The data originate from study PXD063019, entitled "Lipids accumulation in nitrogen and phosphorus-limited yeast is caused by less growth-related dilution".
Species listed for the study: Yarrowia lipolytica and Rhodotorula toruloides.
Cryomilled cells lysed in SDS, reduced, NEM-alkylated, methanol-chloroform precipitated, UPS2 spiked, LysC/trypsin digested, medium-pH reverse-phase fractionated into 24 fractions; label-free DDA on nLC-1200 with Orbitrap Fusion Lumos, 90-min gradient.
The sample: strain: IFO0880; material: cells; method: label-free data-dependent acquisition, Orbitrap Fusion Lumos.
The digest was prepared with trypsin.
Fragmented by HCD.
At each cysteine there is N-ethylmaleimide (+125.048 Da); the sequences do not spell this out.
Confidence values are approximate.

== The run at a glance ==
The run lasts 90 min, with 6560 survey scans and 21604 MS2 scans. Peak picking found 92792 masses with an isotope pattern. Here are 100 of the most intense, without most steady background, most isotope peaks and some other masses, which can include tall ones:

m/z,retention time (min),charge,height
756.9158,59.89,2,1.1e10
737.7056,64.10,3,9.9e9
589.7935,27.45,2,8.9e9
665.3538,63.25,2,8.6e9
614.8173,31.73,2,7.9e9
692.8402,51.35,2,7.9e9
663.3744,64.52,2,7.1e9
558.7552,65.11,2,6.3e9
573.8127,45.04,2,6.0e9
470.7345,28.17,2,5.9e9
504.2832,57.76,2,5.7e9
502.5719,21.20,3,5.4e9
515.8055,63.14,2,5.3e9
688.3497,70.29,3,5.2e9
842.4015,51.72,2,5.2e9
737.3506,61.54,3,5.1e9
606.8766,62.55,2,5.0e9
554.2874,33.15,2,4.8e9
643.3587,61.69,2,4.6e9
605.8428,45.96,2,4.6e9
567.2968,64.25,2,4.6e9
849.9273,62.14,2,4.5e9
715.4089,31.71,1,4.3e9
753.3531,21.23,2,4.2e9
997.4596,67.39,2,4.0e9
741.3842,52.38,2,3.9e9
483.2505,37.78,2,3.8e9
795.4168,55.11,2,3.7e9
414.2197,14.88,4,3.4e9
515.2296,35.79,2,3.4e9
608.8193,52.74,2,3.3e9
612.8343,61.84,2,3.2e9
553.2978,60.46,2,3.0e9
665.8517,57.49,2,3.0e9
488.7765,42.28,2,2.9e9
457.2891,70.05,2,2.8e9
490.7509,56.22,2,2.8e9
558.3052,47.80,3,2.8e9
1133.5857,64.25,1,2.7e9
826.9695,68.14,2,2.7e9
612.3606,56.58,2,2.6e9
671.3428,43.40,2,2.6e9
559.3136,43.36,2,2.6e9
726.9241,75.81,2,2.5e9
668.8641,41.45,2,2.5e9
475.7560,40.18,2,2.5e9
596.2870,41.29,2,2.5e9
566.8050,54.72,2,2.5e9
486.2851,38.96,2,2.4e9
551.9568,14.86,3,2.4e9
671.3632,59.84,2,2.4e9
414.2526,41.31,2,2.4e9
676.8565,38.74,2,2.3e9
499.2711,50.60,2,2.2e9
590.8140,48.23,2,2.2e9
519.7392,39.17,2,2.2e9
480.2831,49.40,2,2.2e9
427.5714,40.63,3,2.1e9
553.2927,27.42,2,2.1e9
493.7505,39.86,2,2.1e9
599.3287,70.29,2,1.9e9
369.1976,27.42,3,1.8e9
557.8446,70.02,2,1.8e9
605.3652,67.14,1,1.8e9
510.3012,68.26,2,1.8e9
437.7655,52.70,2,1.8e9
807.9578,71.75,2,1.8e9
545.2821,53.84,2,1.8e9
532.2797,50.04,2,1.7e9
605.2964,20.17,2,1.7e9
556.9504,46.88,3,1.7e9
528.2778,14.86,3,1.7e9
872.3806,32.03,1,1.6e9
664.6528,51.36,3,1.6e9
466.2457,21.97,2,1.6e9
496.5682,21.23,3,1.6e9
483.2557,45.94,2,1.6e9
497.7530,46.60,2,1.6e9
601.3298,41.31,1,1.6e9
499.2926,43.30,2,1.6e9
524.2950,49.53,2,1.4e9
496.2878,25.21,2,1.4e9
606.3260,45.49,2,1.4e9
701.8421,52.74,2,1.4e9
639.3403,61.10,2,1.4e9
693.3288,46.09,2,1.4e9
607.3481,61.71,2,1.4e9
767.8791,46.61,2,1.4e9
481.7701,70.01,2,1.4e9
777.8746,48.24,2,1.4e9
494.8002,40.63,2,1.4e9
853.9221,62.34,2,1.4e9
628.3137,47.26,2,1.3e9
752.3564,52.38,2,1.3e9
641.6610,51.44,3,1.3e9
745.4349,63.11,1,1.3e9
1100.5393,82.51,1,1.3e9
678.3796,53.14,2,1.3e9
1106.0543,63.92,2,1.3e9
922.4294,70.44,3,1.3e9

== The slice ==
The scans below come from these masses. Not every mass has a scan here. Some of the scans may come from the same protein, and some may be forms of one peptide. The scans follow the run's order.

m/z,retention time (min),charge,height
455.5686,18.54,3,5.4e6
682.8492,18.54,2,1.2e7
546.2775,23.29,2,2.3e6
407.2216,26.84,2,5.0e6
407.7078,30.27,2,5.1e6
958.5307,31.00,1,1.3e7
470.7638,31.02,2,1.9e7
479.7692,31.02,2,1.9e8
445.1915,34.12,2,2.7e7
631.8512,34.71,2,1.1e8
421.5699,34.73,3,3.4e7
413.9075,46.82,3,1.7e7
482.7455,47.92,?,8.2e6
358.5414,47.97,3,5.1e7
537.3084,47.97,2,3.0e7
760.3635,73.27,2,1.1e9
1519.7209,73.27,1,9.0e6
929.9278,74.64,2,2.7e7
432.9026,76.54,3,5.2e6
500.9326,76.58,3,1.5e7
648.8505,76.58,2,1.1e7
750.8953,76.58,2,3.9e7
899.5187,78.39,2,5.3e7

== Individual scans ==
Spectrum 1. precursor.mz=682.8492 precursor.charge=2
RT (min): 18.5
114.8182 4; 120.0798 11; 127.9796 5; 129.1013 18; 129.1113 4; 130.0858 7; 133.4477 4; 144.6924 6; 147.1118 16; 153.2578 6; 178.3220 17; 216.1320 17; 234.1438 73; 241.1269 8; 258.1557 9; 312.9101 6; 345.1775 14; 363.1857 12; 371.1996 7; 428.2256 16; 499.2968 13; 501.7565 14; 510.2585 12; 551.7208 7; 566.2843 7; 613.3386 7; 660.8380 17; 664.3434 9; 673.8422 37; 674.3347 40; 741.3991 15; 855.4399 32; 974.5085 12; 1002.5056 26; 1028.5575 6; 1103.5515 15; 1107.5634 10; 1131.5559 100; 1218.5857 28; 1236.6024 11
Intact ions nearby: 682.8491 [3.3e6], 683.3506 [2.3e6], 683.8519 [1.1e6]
Assignment: TRIQNQNFESK, probability 0.99
From: Putative GGC1-protein of the mitochondrial carrier family (AAT19DRAFT_13757, A0A061BIG1)
Identified fragments: 120.0798 is Imm-F | 129.1013 is y1-18 | 129.1113 is Imm-R | 130.0858 is y1-17 | 147.1118 is y1 | 216.1320 is y2-18 | 234.1438 is y2 | 241.1269 is b2-17 | 258.1557 is b2 | 345.1775 is y3-18 | 363.1857 is y3 | 371.1996 is b6^2+ | 428.2256 is b7^2+ | 499.2968 is b4 | 501.7565 is b8^2+ | 510.2585 is y4 | 566.2843 is b9^2+ | 613.3386 is b5 | 673.8422 is parent-18^2+ | 674.3347 is parent-17^2+ | 741.3991 is b6 | 855.4399 is b7 | 974.5085 is a8 | 1002.5056 is b8 | 1103.5515 is a9 | 1131.5559 is b9 | 1218.5857 is b10

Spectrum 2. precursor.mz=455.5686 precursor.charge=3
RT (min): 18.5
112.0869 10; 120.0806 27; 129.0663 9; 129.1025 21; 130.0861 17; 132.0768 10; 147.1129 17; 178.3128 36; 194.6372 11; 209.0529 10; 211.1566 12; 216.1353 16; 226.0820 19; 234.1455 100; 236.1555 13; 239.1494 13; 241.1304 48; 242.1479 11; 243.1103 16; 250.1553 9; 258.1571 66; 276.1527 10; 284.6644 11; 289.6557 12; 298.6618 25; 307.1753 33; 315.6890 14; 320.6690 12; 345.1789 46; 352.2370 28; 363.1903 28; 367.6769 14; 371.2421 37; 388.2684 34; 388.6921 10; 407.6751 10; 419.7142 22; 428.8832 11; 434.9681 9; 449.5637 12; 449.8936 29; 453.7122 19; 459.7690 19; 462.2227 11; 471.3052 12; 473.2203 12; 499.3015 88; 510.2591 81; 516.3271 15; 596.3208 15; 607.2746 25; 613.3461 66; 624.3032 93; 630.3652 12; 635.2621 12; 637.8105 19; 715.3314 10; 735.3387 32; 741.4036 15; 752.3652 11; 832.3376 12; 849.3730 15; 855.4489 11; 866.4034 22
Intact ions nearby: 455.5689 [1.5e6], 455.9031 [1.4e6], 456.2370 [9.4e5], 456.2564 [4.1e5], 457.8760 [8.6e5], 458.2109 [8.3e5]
The same neutral mass as scan 1, at another charge and at about the same time. Shared peaks include that scan's b4, b5, b6, b7, y1, y2, y3 and y4.
Assignment: TRIQNQNFESK, probability 0.99
From: Putative GGC1-protein of the mitochondrial carrier family (AAT19DRAFT_13757, A0A061BIG1)
Identified fragments: 112.0869 is Imm-R-17 | 120.0806 is Imm-F | 129.1025 is y1-18 | 130.0861 is y1-17 | 147.1129 is y1 | 216.1353 is y2-18 | 234.1455 is y2 | 241.1304 is b2-17 | 243.1103 is int. QN | 250.1553 is b4^2+ | 258.1571 is b2 | 298.6618 is b5-17^2+ | 307.1753 is b5^2+ | 345.1789 is y3-18 | 363.1903 is y3 | 367.6769 is y6-18^2+ | 371.2421 is b3 | 419.7142 is b7-17^2+ | 449.5637 is parent-18^3+ | 449.8936 is parent-17^3+ | 471.3052 is a4 | 499.3015 is b4 | 510.2591 is y4 | 596.3208 is b5-17 | 607.2746 is y5-17 | 613.3461 is b5 | 624.3032 is y5 | 735.3387 is y6-17 | 741.4036 is b6 | 752.3652 is y6 | 849.3730 is y7-17 | 855.4489 is b7 | 866.4034 is y7

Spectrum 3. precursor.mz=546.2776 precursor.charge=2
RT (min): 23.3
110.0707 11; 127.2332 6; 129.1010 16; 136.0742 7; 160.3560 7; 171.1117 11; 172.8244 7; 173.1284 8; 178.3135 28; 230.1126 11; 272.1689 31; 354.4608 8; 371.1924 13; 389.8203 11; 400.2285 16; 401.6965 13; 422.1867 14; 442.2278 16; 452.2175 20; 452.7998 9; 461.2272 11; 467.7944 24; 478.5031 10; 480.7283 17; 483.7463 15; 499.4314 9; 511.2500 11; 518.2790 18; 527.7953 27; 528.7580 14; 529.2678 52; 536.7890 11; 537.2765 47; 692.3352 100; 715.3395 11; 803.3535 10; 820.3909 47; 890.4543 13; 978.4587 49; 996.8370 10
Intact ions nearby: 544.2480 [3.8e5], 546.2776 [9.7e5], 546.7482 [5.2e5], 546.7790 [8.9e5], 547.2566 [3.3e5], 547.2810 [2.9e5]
Assignment: LGTQYQ(+0.98)QPR, probability 0.95
From: Coatomer subunit alpha (RHTO0S_13e04566g, A0A061BGH0)
Identified fragments: 136.0742 is Imm-Y | 171.1117 is b2 | 230.1126 is int. TQ | 272.1689 is y2 | 400.2285 is y3 | 452.2175 is y7-18^2+ | 461.2272 is y7^2+ | 480.7283 is y8-18^2+ | 529.2678 is y4 | 537.2765 is parent-18^2+ | 692.3352 is b6 | 803.3535 is b7-17 | 820.3909 is b7 | 978.4587 is y8

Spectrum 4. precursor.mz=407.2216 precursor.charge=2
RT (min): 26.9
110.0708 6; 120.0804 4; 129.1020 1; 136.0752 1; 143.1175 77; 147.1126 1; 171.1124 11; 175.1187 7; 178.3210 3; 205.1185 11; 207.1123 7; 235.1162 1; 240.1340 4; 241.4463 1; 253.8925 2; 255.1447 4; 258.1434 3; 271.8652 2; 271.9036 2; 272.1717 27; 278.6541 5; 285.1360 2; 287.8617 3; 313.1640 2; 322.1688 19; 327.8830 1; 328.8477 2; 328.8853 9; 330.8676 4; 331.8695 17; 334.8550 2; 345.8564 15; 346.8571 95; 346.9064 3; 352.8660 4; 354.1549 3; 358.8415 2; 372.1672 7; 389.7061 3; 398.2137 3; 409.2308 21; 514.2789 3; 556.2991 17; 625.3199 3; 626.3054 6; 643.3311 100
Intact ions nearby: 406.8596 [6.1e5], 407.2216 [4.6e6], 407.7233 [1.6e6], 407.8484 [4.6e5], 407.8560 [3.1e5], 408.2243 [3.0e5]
Assignment: GISFHPR, probability 0.85; none of these, probability 0.15
From: Coatomer subunit alpha (RHTO0S_13e04566g, A0A061BGH0)
Identified fragments: 110.0708 is Imm-H | 120.0804 is Imm-F | 143.1175 is a2 | 171.1124 is b2 | 175.1187 is y1 | 240.1340 is b3-18 | 255.1447 is y2-17 | 258.1434 is b3 | 272.1717 is y2 | 278.6541 is y4^2+ | 285.1360 is int. FH | 313.1640 is y5-18^2+ | 322.1688 is y5^2+ | 354.1549 is int. SFH-18 | 372.1672 is int. SFH | 398.2137 is parent-18^2+ | 409.2308 is y3 | 556.2991 is y4 | 625.3199 is y5-18 | 626.3054 is y5-17 | 643.3311 is y5

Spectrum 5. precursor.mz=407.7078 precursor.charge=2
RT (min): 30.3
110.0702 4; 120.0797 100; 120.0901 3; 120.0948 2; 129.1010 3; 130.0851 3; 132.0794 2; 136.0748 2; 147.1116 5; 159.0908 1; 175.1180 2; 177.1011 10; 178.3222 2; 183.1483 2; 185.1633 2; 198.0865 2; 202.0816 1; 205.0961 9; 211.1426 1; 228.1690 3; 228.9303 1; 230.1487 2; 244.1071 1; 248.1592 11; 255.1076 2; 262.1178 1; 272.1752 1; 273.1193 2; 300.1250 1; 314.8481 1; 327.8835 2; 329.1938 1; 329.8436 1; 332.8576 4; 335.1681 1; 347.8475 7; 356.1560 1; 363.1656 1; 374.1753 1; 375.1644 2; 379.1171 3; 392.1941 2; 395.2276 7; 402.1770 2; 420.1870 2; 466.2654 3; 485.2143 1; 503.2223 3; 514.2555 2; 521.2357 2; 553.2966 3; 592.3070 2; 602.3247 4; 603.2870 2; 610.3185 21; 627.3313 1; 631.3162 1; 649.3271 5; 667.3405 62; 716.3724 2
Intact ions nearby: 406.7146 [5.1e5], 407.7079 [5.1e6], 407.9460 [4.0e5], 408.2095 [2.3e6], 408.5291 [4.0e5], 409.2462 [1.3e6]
Assignment: FGGSAFTK, probability 0.99
From: Putative GGC1-protein of the mitochondrial carrier family (AAT19DRAFT_13757, A0A061BIG1)
Identified fragments: 120.0797 is Imm-F | 129.1010 is y1-18 | 130.0851 is y1-17 | 147.1116 is y1 | 177.1011 is a2 | 202.0816 is int. GGS | 205.0961 is b2 | 230.1487 is y2-18 | 244.1071 is b3-18 | 248.1592 is y2 | 262.1178 is b3 | 273.1193 is int. GGSA | 363.1656 is int. GSAF | 392.1941 is a5 | 395.2276 is y3 | 402.1770 is b5-18 | 420.1870 is b5 | 466.2654 is y4 | 553.2966 is y5 | 592.3070 is y6-18 | 610.3185 is y6 | 649.3271 is y7-18 | 667.3405 is y7

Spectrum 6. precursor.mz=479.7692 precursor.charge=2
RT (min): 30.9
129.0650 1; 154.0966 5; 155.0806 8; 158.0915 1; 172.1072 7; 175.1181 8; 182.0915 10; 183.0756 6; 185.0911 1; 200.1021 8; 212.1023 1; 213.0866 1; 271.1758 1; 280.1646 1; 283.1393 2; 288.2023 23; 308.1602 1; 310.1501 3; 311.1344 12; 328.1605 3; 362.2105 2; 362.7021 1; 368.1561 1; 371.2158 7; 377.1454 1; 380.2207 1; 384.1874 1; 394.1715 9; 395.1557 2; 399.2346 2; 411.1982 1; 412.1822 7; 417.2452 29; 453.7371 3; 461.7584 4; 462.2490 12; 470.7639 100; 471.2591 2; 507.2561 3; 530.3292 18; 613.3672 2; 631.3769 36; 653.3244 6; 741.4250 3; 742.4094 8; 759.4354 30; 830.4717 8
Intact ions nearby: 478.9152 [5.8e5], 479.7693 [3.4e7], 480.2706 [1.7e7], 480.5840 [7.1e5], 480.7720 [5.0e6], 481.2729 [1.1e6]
Assignment: QAQTIEIR, probability 0.99
From: Coatomer subunit alpha (RHTO0S_13e04566g, A0A061BGH0)
Identified fragments: 158.0915 is y1-17 | 172.1072 is a2 | 175.1181 is y1 | 182.0915 is b2-18 | 183.0756 is b2-17 | 200.1021 is b2 | 271.1758 is y2-17 | 288.2023 is y2 | 310.1501 is b3-18 | 311.1344 is b3-17 | 328.1605 is b3 | 371.2158 is y6-18^2+ | 380.2207 is y6^2+ | 399.2346 is y3-18 | 411.1982 is b4-18 | 412.1822 is b4-17 | 417.2452 is y3 | 470.7639 is parent-18^2+ | 471.2591 is parent-17^2+ | 530.3292 is y4 | 613.3672 is y5-18 | 631.3769 is y5 | 653.3244 is b6-18 | 741.4250 is y6-18 | 742.4094 is y6-17 | 759.4354 is y6 | 830.4717 is y7

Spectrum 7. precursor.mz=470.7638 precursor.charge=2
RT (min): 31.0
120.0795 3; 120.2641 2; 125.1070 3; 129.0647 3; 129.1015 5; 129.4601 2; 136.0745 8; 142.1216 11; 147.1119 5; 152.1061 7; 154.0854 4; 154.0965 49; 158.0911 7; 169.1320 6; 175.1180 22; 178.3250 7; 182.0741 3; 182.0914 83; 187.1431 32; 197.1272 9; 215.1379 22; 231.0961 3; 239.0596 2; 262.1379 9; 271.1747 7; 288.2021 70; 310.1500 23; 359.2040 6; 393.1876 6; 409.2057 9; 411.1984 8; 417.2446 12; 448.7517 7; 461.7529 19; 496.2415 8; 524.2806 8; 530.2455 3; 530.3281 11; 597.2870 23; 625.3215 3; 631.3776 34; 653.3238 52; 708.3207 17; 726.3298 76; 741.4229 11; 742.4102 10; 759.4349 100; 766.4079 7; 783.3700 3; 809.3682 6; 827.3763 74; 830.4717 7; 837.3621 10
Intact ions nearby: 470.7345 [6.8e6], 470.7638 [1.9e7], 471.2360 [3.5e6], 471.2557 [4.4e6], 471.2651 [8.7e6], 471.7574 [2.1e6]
Assignment: no reliable match

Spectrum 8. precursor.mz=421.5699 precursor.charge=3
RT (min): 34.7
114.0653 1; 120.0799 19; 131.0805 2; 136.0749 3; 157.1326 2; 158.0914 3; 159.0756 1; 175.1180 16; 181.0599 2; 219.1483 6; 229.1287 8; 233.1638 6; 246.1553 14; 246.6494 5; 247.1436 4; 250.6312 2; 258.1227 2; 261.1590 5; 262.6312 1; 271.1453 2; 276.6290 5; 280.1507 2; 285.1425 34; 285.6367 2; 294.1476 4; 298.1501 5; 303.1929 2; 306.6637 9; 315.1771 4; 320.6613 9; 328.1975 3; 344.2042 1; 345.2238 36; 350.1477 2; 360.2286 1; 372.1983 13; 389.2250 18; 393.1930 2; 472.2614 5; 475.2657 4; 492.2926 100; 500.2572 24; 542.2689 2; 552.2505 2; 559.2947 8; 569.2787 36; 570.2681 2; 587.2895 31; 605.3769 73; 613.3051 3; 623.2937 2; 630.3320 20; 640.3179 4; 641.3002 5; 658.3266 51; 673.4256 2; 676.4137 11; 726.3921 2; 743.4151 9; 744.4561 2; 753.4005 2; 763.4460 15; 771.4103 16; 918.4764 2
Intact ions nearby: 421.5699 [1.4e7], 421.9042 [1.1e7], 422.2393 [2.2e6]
Assignment: RGTGQSALFVAR, probability 0.99
From: Coatomer subunit alpha (RHTO0S_13e04566g, A0A061BGH0)
Identified fragments: 120.0799 is Imm-F | 131.0805 is int. GT-28 | 158.0914 is b3^2+ | 159.0756 is int. GT | 175.1180 is y1 | 219.1483 is int. FV-28 | 229.1287 is y2-17 | 233.1638 is int. LF-28 | 246.1553 is y2 | 246.6494 is y4^2+ | 247.1436 is int. FV | 250.6312 is b5^2+ | 261.1590 is int. LF | 285.1425 is b6-18^2+ | 285.6367 is b6-17^2+ | 294.1476 is b6^2+ | 298.1501 is b3-17 | 303.1929 is y5^2+ | 315.1771 is b3 | 320.6613 is b7-18^2+ | 328.1975 is y3-17 | 344.2042 is a4 | 345.2238 is y3 | 360.2286 is int. LFV | 372.1983 is b4 | 472.2614 is a5 | 475.2657 is y4-17 | 492.2926 is y4 | 500.2572 is b5 | 559.2947 is a6 | 569.2787 is b6-18 | 570.2681 is b6-17 | 587.2895 is b6 | 605.3769 is y5 | 630.3320 is a7 | 640.3179 is b7-18 | 641.3002 is b7-17 | 658.3266 is b7 | 676.4137 is y6 | 743.4151 is a8 | 753.4005 is b8-18 | 763.4460 is y7 | 771.4103 is b8 | 918.4764 is b9

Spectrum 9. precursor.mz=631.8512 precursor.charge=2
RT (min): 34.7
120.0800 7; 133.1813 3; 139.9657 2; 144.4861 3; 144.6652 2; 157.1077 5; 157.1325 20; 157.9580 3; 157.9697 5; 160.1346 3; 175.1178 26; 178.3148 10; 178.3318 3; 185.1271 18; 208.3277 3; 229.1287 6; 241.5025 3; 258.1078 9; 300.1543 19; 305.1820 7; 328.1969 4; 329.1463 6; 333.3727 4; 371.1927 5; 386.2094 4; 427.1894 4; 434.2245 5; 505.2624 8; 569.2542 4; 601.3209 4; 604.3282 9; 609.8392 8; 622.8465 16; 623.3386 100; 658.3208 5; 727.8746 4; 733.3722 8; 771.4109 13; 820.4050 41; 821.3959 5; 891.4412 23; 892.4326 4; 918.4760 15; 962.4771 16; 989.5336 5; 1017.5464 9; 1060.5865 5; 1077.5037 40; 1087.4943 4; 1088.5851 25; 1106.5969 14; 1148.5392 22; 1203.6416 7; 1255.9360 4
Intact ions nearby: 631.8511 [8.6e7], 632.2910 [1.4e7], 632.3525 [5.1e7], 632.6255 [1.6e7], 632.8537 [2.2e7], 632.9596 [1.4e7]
The same neutral mass as scan 8, at another charge and at about the same time. Shared peaks include scan 8's b7, b8, b9 and y1.
Assignment: RGTGQSALFVAR, probability 0.99
From: Coatomer subunit alpha (RHTO0S_13e04566g, A0A061BGH0)
Identified fragments: 120.0800 is Imm-F | 157.1077 is y1-18 | 175.1178 is y1 | 229.1287 is y2-17 | 328.1969 is y3-17 | 386.2094 is b8^2+ | 622.8465 is parent-18^2+ | 623.3386 is parent-17^2+ | 658.3208 is b7 | 771.4109 is b8 | 918.4760 is b9 | 1017.5464 is b10 | 1060.5865 is a11 | 1088.5851 is b11 | 1106.5969 is y11
Apparently also in the isolation window: IADAASEVAESAK (2+, m/z 631.32): 185.1271 is b2 | 300.1543 is b3 | 305.1820 is y3 | 371.1927 is b4 | 434.2245 is y4 | 505.2624 is y5 | 604.3282 is y6 | 733.3722 is y7 | 820.4050 is y8 | 891.4412 is y9 | 962.4771 is y10 | 1077.5037 is y11 | 1148.5392 is y12

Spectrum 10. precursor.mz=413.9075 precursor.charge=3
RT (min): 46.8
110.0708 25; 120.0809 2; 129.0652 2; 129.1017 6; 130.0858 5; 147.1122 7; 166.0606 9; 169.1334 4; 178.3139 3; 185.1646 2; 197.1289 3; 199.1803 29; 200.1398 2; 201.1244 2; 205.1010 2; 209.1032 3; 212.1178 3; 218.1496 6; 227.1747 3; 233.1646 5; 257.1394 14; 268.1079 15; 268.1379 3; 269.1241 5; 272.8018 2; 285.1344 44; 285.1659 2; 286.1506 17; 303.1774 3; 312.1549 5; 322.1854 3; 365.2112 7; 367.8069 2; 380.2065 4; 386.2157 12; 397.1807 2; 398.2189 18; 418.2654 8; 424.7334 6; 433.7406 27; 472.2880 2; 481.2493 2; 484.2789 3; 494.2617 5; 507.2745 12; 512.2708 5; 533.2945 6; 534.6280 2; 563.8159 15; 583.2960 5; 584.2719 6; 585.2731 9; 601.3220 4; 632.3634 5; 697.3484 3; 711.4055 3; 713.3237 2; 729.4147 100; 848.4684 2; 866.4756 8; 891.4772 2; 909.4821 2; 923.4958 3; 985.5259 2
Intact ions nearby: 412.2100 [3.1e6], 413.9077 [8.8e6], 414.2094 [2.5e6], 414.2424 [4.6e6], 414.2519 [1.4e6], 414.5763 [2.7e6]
Assignment: IIFHPVDTVAK, probability 0.99
From: Putative GGC1-protein of the mitochondrial carrier family (AAT19DRAFT_13757, A0A061BIG1)
Identified fragments: 110.0708 is Imm-H | 120.0809 is Imm-F | 129.1017 is y1-18 | 130.0858 is y1-17 | 147.1122 is y1 | 169.1334 is int. PV-28 | 197.1289 is int. PV | 199.1803 is a2 | 200.1398 is y2-18 | 201.1244 is y2-17 | 218.1496 is y2 | 227.1747 is b2 | 257.1394 is int. FH-28 | 285.1344 is int. FH | 312.1549 is int. PVD | 365.2112 is y7^2+ | 398.2189 is int. IFH | 418.2654 is y4 | 424.7334 is y8-18^2+ | 433.7406 is y8^2+ | 507.2745 is y9^2+ | 512.2708 is int. PVDTV | 533.2945 is y5 | 563.8159 is y10^2+ | 632.3634 is y6 | 711.4055 is y7-18 | 729.4147 is y7 | 848.4684 is y8-18 | 866.4756 is y8 | 923.4958 is b8

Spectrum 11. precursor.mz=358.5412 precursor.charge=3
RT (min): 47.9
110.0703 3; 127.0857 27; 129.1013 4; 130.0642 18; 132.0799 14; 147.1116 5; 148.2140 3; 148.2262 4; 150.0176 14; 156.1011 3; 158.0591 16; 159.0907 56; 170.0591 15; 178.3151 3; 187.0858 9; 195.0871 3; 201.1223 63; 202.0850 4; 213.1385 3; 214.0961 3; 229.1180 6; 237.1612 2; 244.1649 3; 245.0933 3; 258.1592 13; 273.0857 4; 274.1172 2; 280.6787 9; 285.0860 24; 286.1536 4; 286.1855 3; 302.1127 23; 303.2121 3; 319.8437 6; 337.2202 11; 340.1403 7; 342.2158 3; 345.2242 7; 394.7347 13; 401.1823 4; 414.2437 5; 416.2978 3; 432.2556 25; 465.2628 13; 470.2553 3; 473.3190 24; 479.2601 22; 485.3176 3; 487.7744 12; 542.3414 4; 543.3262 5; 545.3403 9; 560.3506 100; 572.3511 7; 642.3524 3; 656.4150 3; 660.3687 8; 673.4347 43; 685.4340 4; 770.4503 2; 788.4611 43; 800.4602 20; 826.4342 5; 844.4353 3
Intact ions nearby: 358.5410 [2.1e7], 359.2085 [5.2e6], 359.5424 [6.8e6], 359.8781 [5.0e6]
Assignment: VWDISGLRK, probability 0.99
From: Coatomer subunit alpha (RHTO0S_13e04566g, A0A061BGH0)
Identified fragments: 129.1013 is y1-18 | 147.1116 is y1 | 159.0907 is Imm-W | 201.1223 is int. IS | 229.1180 is int. DI | 237.1612 is y4^2+ | 258.1592 is a2 | 274.1172 is int. WD-28 | 280.6787 is y5^2+ | 286.1536 is b2 | 286.1855 is y2-17 | 302.1127 is int. WD | 303.2121 is y2 | 337.2202 is y6^2+ | 394.7347 is y7^2+ | 401.1823 is b3 | 414.2437 is int. SGLR | 416.2978 is y3 | 473.3190 is y4 | 479.2601 is y8-17^2+ | 487.7744 is y8^2+ | 542.3414 is y5-18 | 543.3262 is y5-17 | 560.3506 is y5 | 673.4347 is y6 | 770.4503 is y7-18 | 788.4611 is y7

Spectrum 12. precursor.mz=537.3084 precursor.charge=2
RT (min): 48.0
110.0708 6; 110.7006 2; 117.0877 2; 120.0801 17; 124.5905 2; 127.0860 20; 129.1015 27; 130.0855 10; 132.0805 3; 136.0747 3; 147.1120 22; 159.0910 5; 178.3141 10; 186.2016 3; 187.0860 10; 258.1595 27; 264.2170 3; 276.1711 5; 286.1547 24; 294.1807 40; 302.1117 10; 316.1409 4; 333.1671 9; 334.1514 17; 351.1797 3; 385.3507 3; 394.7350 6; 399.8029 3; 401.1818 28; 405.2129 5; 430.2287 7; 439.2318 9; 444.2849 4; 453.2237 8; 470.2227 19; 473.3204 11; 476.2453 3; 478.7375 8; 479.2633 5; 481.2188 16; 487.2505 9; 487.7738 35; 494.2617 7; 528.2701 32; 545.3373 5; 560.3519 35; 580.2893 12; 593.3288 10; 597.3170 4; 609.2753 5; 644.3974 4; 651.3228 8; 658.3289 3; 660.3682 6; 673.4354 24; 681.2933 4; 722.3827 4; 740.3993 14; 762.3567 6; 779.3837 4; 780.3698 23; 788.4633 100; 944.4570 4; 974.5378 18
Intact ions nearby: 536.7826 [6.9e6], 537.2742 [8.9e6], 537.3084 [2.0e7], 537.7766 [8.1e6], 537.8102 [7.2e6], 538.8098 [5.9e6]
Same neutral mass as scan 11, in a different charge state and at about the same time. The peaks in common include that scan's b3, y1, y4, y5, y6, y7, y7^2+ and y8^2+.
Assignment: VWDISGLRK, probability 0.99
From: Coatomer subunit alpha (RHTO0S_13e04566g, A0A061BGH0)
Identified fragments: 129.1015 is y1-18 | 130.0855 is y1-17 | 147.1120 is y1 | 159.0910 is Imm-W | 258.1595 is a2 | 286.1547 is b2 | 302.1117 is int. WD | 394.7350 is y7^2+ | 401.1818 is b3 | 473.3204 is y4 | 479.2633 is y8-17^2+ | 487.7738 is y8^2+ | 560.3519 is y5 | 673.4354 is y6 | 788.4633 is y7 | 974.5378 is y8

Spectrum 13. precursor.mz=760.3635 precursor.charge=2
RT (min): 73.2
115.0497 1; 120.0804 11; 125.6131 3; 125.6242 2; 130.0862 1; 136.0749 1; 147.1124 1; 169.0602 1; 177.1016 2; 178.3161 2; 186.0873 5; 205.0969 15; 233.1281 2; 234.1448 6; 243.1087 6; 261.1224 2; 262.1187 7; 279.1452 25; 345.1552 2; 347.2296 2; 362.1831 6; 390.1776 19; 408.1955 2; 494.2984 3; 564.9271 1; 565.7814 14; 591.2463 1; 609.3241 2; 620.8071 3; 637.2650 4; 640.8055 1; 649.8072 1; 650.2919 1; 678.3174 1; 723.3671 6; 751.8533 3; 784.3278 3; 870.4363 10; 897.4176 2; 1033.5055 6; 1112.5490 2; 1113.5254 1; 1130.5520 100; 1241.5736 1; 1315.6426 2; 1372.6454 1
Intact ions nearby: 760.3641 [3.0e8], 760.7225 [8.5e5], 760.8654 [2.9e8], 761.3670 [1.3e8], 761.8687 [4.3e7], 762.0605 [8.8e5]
Assignment: FGGQPYFNDFLSK, probability 0.99
From: Putative GGC1-protein of the mitochondrial carrier family (AAT19DRAFT_13757, A0A061BIG1)
Identified fragments: 115.0497 is int. GG | 120.0804 is Imm-F | 130.0862 is y1-17 | 136.0749 is Imm-Y | 147.1124 is y1 | 177.1016 is a2 | 186.0873 is int. GQ | 205.0969 is b2 | 233.1281 is int. PY-28 | 234.1448 is y2 | 243.1087 is int. GGQ | 261.1224 is int. PY | 262.1187 is b3 | 347.2296 is y3 | 362.1831 is y6^2+ | 390.1776 is b4 | 494.2984 is y4 | 565.7814 is y9^2+ | 609.3241 is y5 | 620.8071 is y10-18^2+ | 637.2650 is int. PYFND | 649.8072 is y11-17^2+ | 650.2919 is b6 | 678.3174 is y12-17^2+ | 723.3671 is y6 | 751.8533 is parent-17^2+ | 784.3278 is int. PYFNDF | 870.4363 is y7 | 1033.5055 is y8 | 1112.5490 is y9-18 | 1113.5254 is y9-17 | 1130.5520 is y9 | 1241.5736 is y10-17 | 1315.6426 is y11 | 1372.6454 is y12

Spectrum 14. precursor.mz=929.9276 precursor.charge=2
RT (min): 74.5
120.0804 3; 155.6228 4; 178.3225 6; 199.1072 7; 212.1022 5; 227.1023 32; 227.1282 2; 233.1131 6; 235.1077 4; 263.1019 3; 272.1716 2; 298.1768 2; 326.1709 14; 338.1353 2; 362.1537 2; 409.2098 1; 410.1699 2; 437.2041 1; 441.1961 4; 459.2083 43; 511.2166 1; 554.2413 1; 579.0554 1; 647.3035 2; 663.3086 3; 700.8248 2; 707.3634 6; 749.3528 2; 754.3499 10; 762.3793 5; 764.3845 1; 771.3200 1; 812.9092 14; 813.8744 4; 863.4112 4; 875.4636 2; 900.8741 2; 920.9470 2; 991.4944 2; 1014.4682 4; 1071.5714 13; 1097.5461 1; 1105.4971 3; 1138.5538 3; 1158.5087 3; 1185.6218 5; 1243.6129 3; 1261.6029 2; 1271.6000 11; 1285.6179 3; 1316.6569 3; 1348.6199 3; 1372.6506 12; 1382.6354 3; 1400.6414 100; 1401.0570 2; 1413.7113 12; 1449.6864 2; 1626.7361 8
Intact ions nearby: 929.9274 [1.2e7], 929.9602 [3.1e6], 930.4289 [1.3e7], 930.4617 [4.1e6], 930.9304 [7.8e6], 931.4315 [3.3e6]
Assignment: DFFTSRPYGSLEPEVD, probability 0.99
From: Eukaryotic translation initiation factor 3 subunit I (FGENESH: predicted gene_14.185, A0A0K3CMA7)
Identified fragments: 120.0804 is Imm-F | 199.1072 is int. EP-28 | 227.1023 is int. EP | 233.1131 is y2 | 235.1077 is a2 | 263.1019 is b2 | 326.1709 is int. PEV | 362.1537 is y3 | 410.1699 is b3 | 441.1961 is y4-18 | 459.2083 is y4 | 511.2166 is b4 | 647.3035 is int. PYGSLE | 700.8248 is b12^2+ | 749.3528 is b13^2+ | 754.3499 is b6 | 813.8744 is b14^2+ | 863.4112 is b15^2+ | 1014.4682 is b8 | 1105.4971 is y10 | 1158.5087 is b10 | 1243.6129 is a11 | 1261.6029 is y11 | 1271.6000 is b11 | 1348.6199 is y12 | 1372.6506 is a12 | 1382.6354 is b12-18 | 1400.6414 is b12 | 1449.6864 is y13 | 1626.7361 is b14

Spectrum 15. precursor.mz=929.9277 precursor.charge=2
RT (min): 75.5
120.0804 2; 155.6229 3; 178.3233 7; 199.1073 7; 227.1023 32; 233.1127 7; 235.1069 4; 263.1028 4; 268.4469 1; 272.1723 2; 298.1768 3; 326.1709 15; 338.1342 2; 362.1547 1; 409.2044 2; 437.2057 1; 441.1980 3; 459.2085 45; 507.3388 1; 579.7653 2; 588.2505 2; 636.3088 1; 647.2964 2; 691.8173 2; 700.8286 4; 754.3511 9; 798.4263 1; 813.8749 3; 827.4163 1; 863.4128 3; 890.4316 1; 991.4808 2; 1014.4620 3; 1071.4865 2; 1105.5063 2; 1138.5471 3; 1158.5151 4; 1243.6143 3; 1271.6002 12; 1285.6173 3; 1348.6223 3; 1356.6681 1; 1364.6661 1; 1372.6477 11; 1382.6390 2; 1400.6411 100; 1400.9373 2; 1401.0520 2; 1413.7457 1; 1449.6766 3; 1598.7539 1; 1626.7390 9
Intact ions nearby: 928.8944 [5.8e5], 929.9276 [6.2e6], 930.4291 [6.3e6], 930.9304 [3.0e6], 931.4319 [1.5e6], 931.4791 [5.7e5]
The same precursor as scan 14. Shared peaks include scan 14's b14^2+, b15^2+, y2, y3, y4, y10, y12 and y13.
Assignment: DFFTSRPYGSLEPEVD, probability 0.99
From: Eukaryotic translation initiation factor 3 subunit I (FGENESH: predicted gene_14.185, A0A0K3CMA7)
Identified fragments: 120.0804 is Imm-F | 199.1073 is int. EP-28 | 227.1023 is int. EP | 233.1127 is y2 | 235.1069 is a2 | 263.1028 is b2 | 326.1709 is int. PEV | 362.1547 is y3 | 441.1980 is y4-18 | 459.2085 is y4 | 579.7653 is b10^2+ | 588.2505 is y5 | 636.3088 is b11^2+ | 691.8173 is b12-18^2+ | 700.8286 is b12^2+ | 754.3511 is b6 | 813.8749 is b14^2+ | 863.4128 is b15^2+ | 1014.4620 is b8 | 1071.4865 is b9 | 1105.5063 is y10 | 1158.5151 is b10 | 1243.6143 is y11-18 | 1271.6002 is b11 | 1348.6223 is y12 | 1372.6477 is a12 | 1382.6390 is b12-18 | 1400.6411 is b12 | 1449.6766 is y13 | 1598.7539 is a14 | 1626.7390 is b14

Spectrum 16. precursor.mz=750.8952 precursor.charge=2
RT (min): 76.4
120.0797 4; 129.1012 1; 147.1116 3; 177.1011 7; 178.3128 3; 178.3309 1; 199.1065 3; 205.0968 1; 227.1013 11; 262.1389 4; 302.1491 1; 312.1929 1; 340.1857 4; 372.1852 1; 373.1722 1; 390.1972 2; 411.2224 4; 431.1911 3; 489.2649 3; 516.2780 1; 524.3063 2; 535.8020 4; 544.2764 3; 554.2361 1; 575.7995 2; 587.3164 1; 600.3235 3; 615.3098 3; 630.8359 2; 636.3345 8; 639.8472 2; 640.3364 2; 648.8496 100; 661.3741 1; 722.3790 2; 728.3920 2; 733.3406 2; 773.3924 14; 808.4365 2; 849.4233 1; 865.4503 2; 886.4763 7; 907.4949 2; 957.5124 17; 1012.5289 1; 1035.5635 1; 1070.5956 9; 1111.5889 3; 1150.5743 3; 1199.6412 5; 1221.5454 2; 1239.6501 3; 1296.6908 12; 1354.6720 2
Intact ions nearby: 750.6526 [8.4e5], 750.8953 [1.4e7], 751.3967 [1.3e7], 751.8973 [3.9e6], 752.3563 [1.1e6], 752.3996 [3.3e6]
Assignment: GFPEIALHFVQDK, probability 0.99
From: Coatomer subunit alpha (RHTO0S_13e04566g, A0A061BGH0)
Identified fragments: 120.0797 is Imm-F | 129.1012 is y1-18 | 147.1116 is y1 | 177.1011 is a2 | 199.1065 is int. PE-28 | 205.0968 is b2 | 227.1013 is int. PE | 262.1389 is y2 | 302.1491 is b3 | 340.1857 is int. PEI | 372.1852 is y3-18 | 373.1722 is y3-17 | 390.1972 is y3 | 411.2224 is int. PEIA | 431.1911 is b4 | 489.2649 is y4 | 516.2780 is a5 | 524.3063 is int. PEIAL | 535.8020 is y9^2+ | 544.2764 is b5 | 587.3164 is a6 | 600.3235 is y10^2+ | 615.3098 is b6 | 636.3345 is y5 | 639.8472 is y11-18^2+ | 640.3364 is y11-17^2+ | 648.8496 is y11^2+ | 722.3790 is y12^2+ | 728.3920 is b7 | 773.3924 is y6 | 865.4503 is b8 | 886.4763 is y7 | 957.5124 is y8 | 1012.5289 is b9 | 1070.5956 is y9 | 1111.5889 is b10 | 1199.6412 is y10 | 1239.6501 is b11 | 1296.6908 is y11 | 1354.6720 is b12

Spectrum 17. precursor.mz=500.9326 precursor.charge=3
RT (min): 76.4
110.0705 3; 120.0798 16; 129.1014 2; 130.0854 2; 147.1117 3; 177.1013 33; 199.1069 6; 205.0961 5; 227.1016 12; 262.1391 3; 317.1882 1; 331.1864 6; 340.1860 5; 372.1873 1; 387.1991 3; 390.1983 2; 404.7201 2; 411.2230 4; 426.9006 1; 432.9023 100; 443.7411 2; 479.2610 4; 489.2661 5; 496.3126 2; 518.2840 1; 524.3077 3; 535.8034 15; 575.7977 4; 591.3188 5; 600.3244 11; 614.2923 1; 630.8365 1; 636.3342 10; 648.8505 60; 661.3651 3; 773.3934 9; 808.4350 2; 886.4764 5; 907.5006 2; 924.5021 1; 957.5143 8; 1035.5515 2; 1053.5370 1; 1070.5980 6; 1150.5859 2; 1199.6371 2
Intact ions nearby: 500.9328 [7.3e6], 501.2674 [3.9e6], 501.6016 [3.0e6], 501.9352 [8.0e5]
The same neutral mass as scan 16, in a different charge state and at about the same time. The peaks in common include scan 16's y6, y7, y8, y9, y9^2+, y10, y10^2+ and y11^2+.
Assignment: GFPEIALHFVQDK, probability 0.99
From: Coatomer subunit alpha (RHTO0S_13e04566g, A0A061BGH0)
Identified fragments: 110.0705 is Imm-H | 120.0798 is Imm-F | 129.1014 is y1-18 | 130.0854 is y1-17 | 147.1117 is y1 | 177.1013 is a2 | 199.1069 is int. PE-28 | 205.0961 is b2 | 227.1016 is int. PE | 262.1391 is y2 | 340.1860 is int. PEI | 372.1873 is y3-18 | 387.1991 is y6^2+ | 390.1983 is y3 | 411.2230 is int. PEIA | 432.9023 is y11^3+ | 443.7411 is y7^2+ | 479.2610 is y8^2+ | 489.2661 is y4 | 524.3077 is int. PEIAL | 535.8034 is y9^2+ | 591.3188 is y10-18^2+ | 600.3244 is y10^2+ | 636.3342 is y5 | 648.8505 is y11^2+ | 661.3651 is int. PEIALH | 773.3934 is y6 | 886.4764 is y7 | 957.5143 is y8 | 1070.5980 is y9 | 1199.6371 is y10

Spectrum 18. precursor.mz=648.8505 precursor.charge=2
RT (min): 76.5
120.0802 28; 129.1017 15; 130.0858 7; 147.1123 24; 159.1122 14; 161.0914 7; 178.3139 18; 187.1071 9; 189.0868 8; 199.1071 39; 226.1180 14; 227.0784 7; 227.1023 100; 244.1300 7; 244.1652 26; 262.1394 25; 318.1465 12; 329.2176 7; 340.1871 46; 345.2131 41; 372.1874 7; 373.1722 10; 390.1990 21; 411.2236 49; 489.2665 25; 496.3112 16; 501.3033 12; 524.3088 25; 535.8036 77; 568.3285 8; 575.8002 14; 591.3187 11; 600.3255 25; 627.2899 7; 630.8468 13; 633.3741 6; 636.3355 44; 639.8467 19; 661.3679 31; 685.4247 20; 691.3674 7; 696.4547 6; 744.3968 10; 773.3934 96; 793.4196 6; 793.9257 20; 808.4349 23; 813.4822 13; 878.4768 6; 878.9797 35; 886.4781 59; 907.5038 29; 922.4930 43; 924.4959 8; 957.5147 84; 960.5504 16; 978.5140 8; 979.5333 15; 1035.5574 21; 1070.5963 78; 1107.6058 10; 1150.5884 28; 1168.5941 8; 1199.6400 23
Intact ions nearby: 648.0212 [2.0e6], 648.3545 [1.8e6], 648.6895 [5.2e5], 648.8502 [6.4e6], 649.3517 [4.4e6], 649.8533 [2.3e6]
Compared with scan 16, the neutral mass is about 204.09 Da lighter. The two peak together, so the shorter may have broken off the longer in the ion source. Recurring here: that scan's y5, y6, y7, y8, y9, y9^2+, y10 and y10^2+. Moved by the same mass: that scan's b4 to 227.1023 (b2 here), b5 to 340.1871 (b3 here), b6 to 411.2236 (b4 here), b7 to 524.3088 (b5 here), b8 to 661.3679 (b6 here).
Assignment: PEIALHFVQDK, probability 0.99
From: Coatomer subunit alpha (RHTO0S_13e04566g, A0A061BGH0)
Identified fragments: 120.0802 is Imm-F | 129.1017 is y1-18 | 130.0858 is y1-17 | 147.1123 is y1 | 199.1071 is a2 | 227.1023 is b2 | 244.1300 is y2-18 | 262.1394 is y2 | 340.1871 is b3 | 372.1874 is y3-18 | 373.1722 is y3-17 | 390.1990 is y3 | 411.2236 is b4 | 489.2665 is y4 | 496.3112 is a5 | 524.3088 is b5 | 535.8036 is y9^2+ | 575.8002 is b10^2+ | 591.3187 is y10-18^2+ | 600.3255 is y10^2+ | 633.3741 is a6 | 636.3355 is y5 | 639.8467 is parent-18^2+ | 661.3679 is b6 | 773.3934 is y6 | 808.4349 is b7 | 886.4781 is y7 | 907.5038 is b8 | 957.5147 is y8 | 1035.5574 is b9 | 1070.5963 is y9 | 1150.5884 is b10 | 1199.6400 is y10

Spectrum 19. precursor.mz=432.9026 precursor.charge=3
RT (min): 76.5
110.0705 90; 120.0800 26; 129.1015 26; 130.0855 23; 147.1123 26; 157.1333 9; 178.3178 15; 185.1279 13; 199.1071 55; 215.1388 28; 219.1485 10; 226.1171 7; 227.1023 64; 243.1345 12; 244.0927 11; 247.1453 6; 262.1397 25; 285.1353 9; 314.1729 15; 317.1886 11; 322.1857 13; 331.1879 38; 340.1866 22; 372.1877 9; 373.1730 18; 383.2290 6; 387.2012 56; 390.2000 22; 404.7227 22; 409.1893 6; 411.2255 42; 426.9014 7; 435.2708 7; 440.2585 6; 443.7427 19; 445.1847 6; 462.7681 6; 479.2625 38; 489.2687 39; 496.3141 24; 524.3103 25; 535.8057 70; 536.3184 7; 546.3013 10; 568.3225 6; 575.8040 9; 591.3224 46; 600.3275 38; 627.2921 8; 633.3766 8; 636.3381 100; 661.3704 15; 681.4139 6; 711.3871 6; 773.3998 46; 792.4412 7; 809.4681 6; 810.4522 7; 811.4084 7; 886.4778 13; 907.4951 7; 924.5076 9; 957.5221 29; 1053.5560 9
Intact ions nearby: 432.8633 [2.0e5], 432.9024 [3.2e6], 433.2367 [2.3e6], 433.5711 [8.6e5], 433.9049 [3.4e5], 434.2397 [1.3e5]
The same neutral mass as scan 18, at another charge and at about the same time. Shared peaks include scan 18's y3, y4, y5, y6, y7, y8, y9^2+ and y10^2+.
Assignment: PEIALHFVQDK, probability 0.99
From: Coatomer subunit alpha (RHTO0S_13e04566g, A0A061BGH0)
Identified fragments: 110.0705 is Imm-H | 120.0800 is Imm-F | 129.1015 is y1-18 | 130.0855 is y1-17 | 147.1123 is y1 | 157.1333 is int. IA-28 | 185.1279 is int. IA | 199.1071 is a2 | 215.1388 is int. EI-28 | 219.1485 is int. FV-28 | 227.1023 is b2 | 243.1345 is int. EI | 244.0927 is int. QD | 247.1453 is int. FV | 262.1397 is y2 | 285.1353 is int. HF | 314.1729 is int. EIA | 322.1857 is b6-18^2+ | 331.1879 is b6^2+ | 340.1866 is b3 | 372.1877 is y3-18 | 373.1730 is y3-17 | 383.2290 is a4 | 387.2012 is y6^2+ | 390.2000 is y3 | 404.7227 is b7^2+ | 411.2255 is b4 | 426.9014 is parent-18^3+ | 435.2708 is int. IALH | 443.7427 is y7^2+ | 479.2625 is y8^2+ | 489.2687 is y4 | 496.3141 is a5 | 524.3103 is b5 | 535.8057 is y9^2+ | 575.8040 is b10^2+ | 591.3224 is y10-18^2+ | 600.3275 is y10^2+ | 633.3766 is a6 | 636.3381 is y5 | 661.3704 is b6 | 773.3998 is y6 | 886.4778 is y7 | 907.4951 is b8 | 957.5221 is y8

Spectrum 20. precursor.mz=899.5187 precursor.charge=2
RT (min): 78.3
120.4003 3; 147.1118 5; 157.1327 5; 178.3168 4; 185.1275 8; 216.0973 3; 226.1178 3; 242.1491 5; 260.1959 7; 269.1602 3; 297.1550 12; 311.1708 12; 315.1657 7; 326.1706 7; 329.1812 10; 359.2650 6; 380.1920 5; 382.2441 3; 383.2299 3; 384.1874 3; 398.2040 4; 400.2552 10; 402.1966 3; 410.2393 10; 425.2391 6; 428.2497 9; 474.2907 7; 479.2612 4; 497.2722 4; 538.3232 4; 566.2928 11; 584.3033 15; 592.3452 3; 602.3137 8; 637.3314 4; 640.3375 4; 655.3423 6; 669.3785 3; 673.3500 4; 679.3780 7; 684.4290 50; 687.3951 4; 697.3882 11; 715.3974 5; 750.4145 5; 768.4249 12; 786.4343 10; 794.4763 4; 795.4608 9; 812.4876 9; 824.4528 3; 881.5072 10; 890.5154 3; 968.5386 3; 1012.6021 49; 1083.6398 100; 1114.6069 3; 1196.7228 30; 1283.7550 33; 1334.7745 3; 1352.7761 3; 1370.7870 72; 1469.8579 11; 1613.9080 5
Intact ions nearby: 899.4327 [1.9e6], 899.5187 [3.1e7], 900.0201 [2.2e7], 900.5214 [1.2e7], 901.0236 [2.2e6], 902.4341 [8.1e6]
Assignment: IAGSVSSIAISQPLDVIK, probability 0.99
From: Putative GGC1-protein of the mitochondrial carrier family (AAT19DRAFT_13757, A0A061BIG1)
Identified fragments: 147.1118 is y1 | 157.1327 is a2 | 185.1275 is b2 | 216.0973 is int. SQ | 226.1178 is int. QP | 242.1491 is b3 | 260.1959 is y2 | 311.1708 is b4-18 | 315.1657 is int. AGSV | 326.1706 is int. PLD | 329.1812 is b4 | 359.2650 is y3 | 400.2552 is a5 | 410.2393 is b5-18 | 425.2391 is int. PLDV | 428.2497 is b5 | 474.2907 is y4 | 497.2722 is b6-18 | 538.3232 is int. PLDVI | 584.3033 is b7-18 | 602.3137 is b7 | 684.4290 is y6 | 697.3882 is b8-18 | 715.3974 is b8 | 768.4249 is b9-18 | 786.4343 is b9 | 794.4763 is y7-18 | 795.4608 is y7-17 | 812.4876 is y7 | 881.5072 is b10-18 | 890.5154 is parent-18^2+ | 968.5386 is b11-18 | 1012.6021 is y9 | 1083.6398 is y10 | 1114.6069 is b12 | 1196.7228 is y11 | 1283.7550 is y12 | 1352.7761 is y13-18 | 1370.7870 is y13 | 1469.8579 is y14 | 1613.9080 is y16

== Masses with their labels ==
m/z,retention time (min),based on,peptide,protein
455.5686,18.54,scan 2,TRIQNQNFESK,Putative GGC1-protein of the mitochondrial carrier family (A0A061BIG1)
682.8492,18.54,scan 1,TRIQNQNFESK,Putative GGC1-protein of the mitochondrial carrier family (A0A061BIG1)
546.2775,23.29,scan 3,LGTQYQ(+0.98)QPR,Coatomer subunit alpha (A0A061BGH0)
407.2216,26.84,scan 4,GISFHPR,Coatomer subunit alpha (A0A061BGH0)
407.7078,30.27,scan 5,FGGSAFTK,Putative GGC1-protein of the mitochondrial carrier family (A0A061BIG1)
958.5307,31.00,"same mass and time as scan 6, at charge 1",QAQTIEIR,Coatomer subunit alpha (A0A061BGH0)
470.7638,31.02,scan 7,unlabelled,-
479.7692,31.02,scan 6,QAQTIEIR,Coatomer subunit alpha (A0A061BGH0)
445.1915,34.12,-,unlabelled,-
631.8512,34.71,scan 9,RGTGQSALFVAR,Coatomer subunit alpha (A0A061BGH0)
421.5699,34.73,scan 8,RGTGQSALFVAR,Coatomer subunit alpha (A0A061BGH0)
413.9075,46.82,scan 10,IIFHPVDTVAK,Putative GGC1-protein of the mitochondrial carrier family (A0A061BIG1)
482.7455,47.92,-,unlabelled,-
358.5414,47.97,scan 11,VWDISGLRK,Coatomer subunit alpha (A0A061BGH0)
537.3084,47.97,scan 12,VWDISGLRK,Coatomer subunit alpha (A0A061BGH0)
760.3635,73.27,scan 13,FGGQPYFNDFLSK,Putative GGC1-protein of the mitochondrial carrier family (A0A061BIG1)
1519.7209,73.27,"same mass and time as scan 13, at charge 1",FGGQPYFNDFLSK,Putative GGC1-protein of the mitochondrial carrier family (A0A061BIG1)
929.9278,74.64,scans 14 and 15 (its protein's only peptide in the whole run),DFFTSRPYGSLEPEVD,Eukaryotic translation initiation factor 3 subunit I (A0A0K3CMA7) (rests on one peptide)
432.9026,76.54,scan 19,PEIALHFVQDK,Coatomer subunit alpha (A0A061BGH0)
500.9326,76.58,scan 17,GFPEIALHFVQDK,Coatomer subunit alpha (A0A061BGH0)
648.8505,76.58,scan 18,PEIALHFVQDK,Coatomer subunit alpha (A0A061BGH0)
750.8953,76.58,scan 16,GFPEIALHFVQDK,Coatomer subunit alpha (A0A061BGH0)
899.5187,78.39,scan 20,IAGSVSSIAISQPLDVIK,Putative GGC1-protein of the mitochondrial carrier family (A0A061BIG1)

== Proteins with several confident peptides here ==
- Scans 1, 2, 5, 10, 13 and 20: 5 peptides of Putative GGC1-protein of the mitochondrial carrier family (AAT19DRAFT_13757, A0A061BIG1). These scans cover residues 28-38, 89-101, 187-194 and 216-244 of its 296 residues.
- Scans 3, 4, 6, 8, 9, 11, 12, 16, 17, 18 and 19: 7 peptides of Coatomer subunit alpha (RHTO0S_13e04566g, A0A061BGH0). These scans cover residues 16-22, 163-171, 366-374, 419-430, 439-446 and 642-654 of its 1241 residues.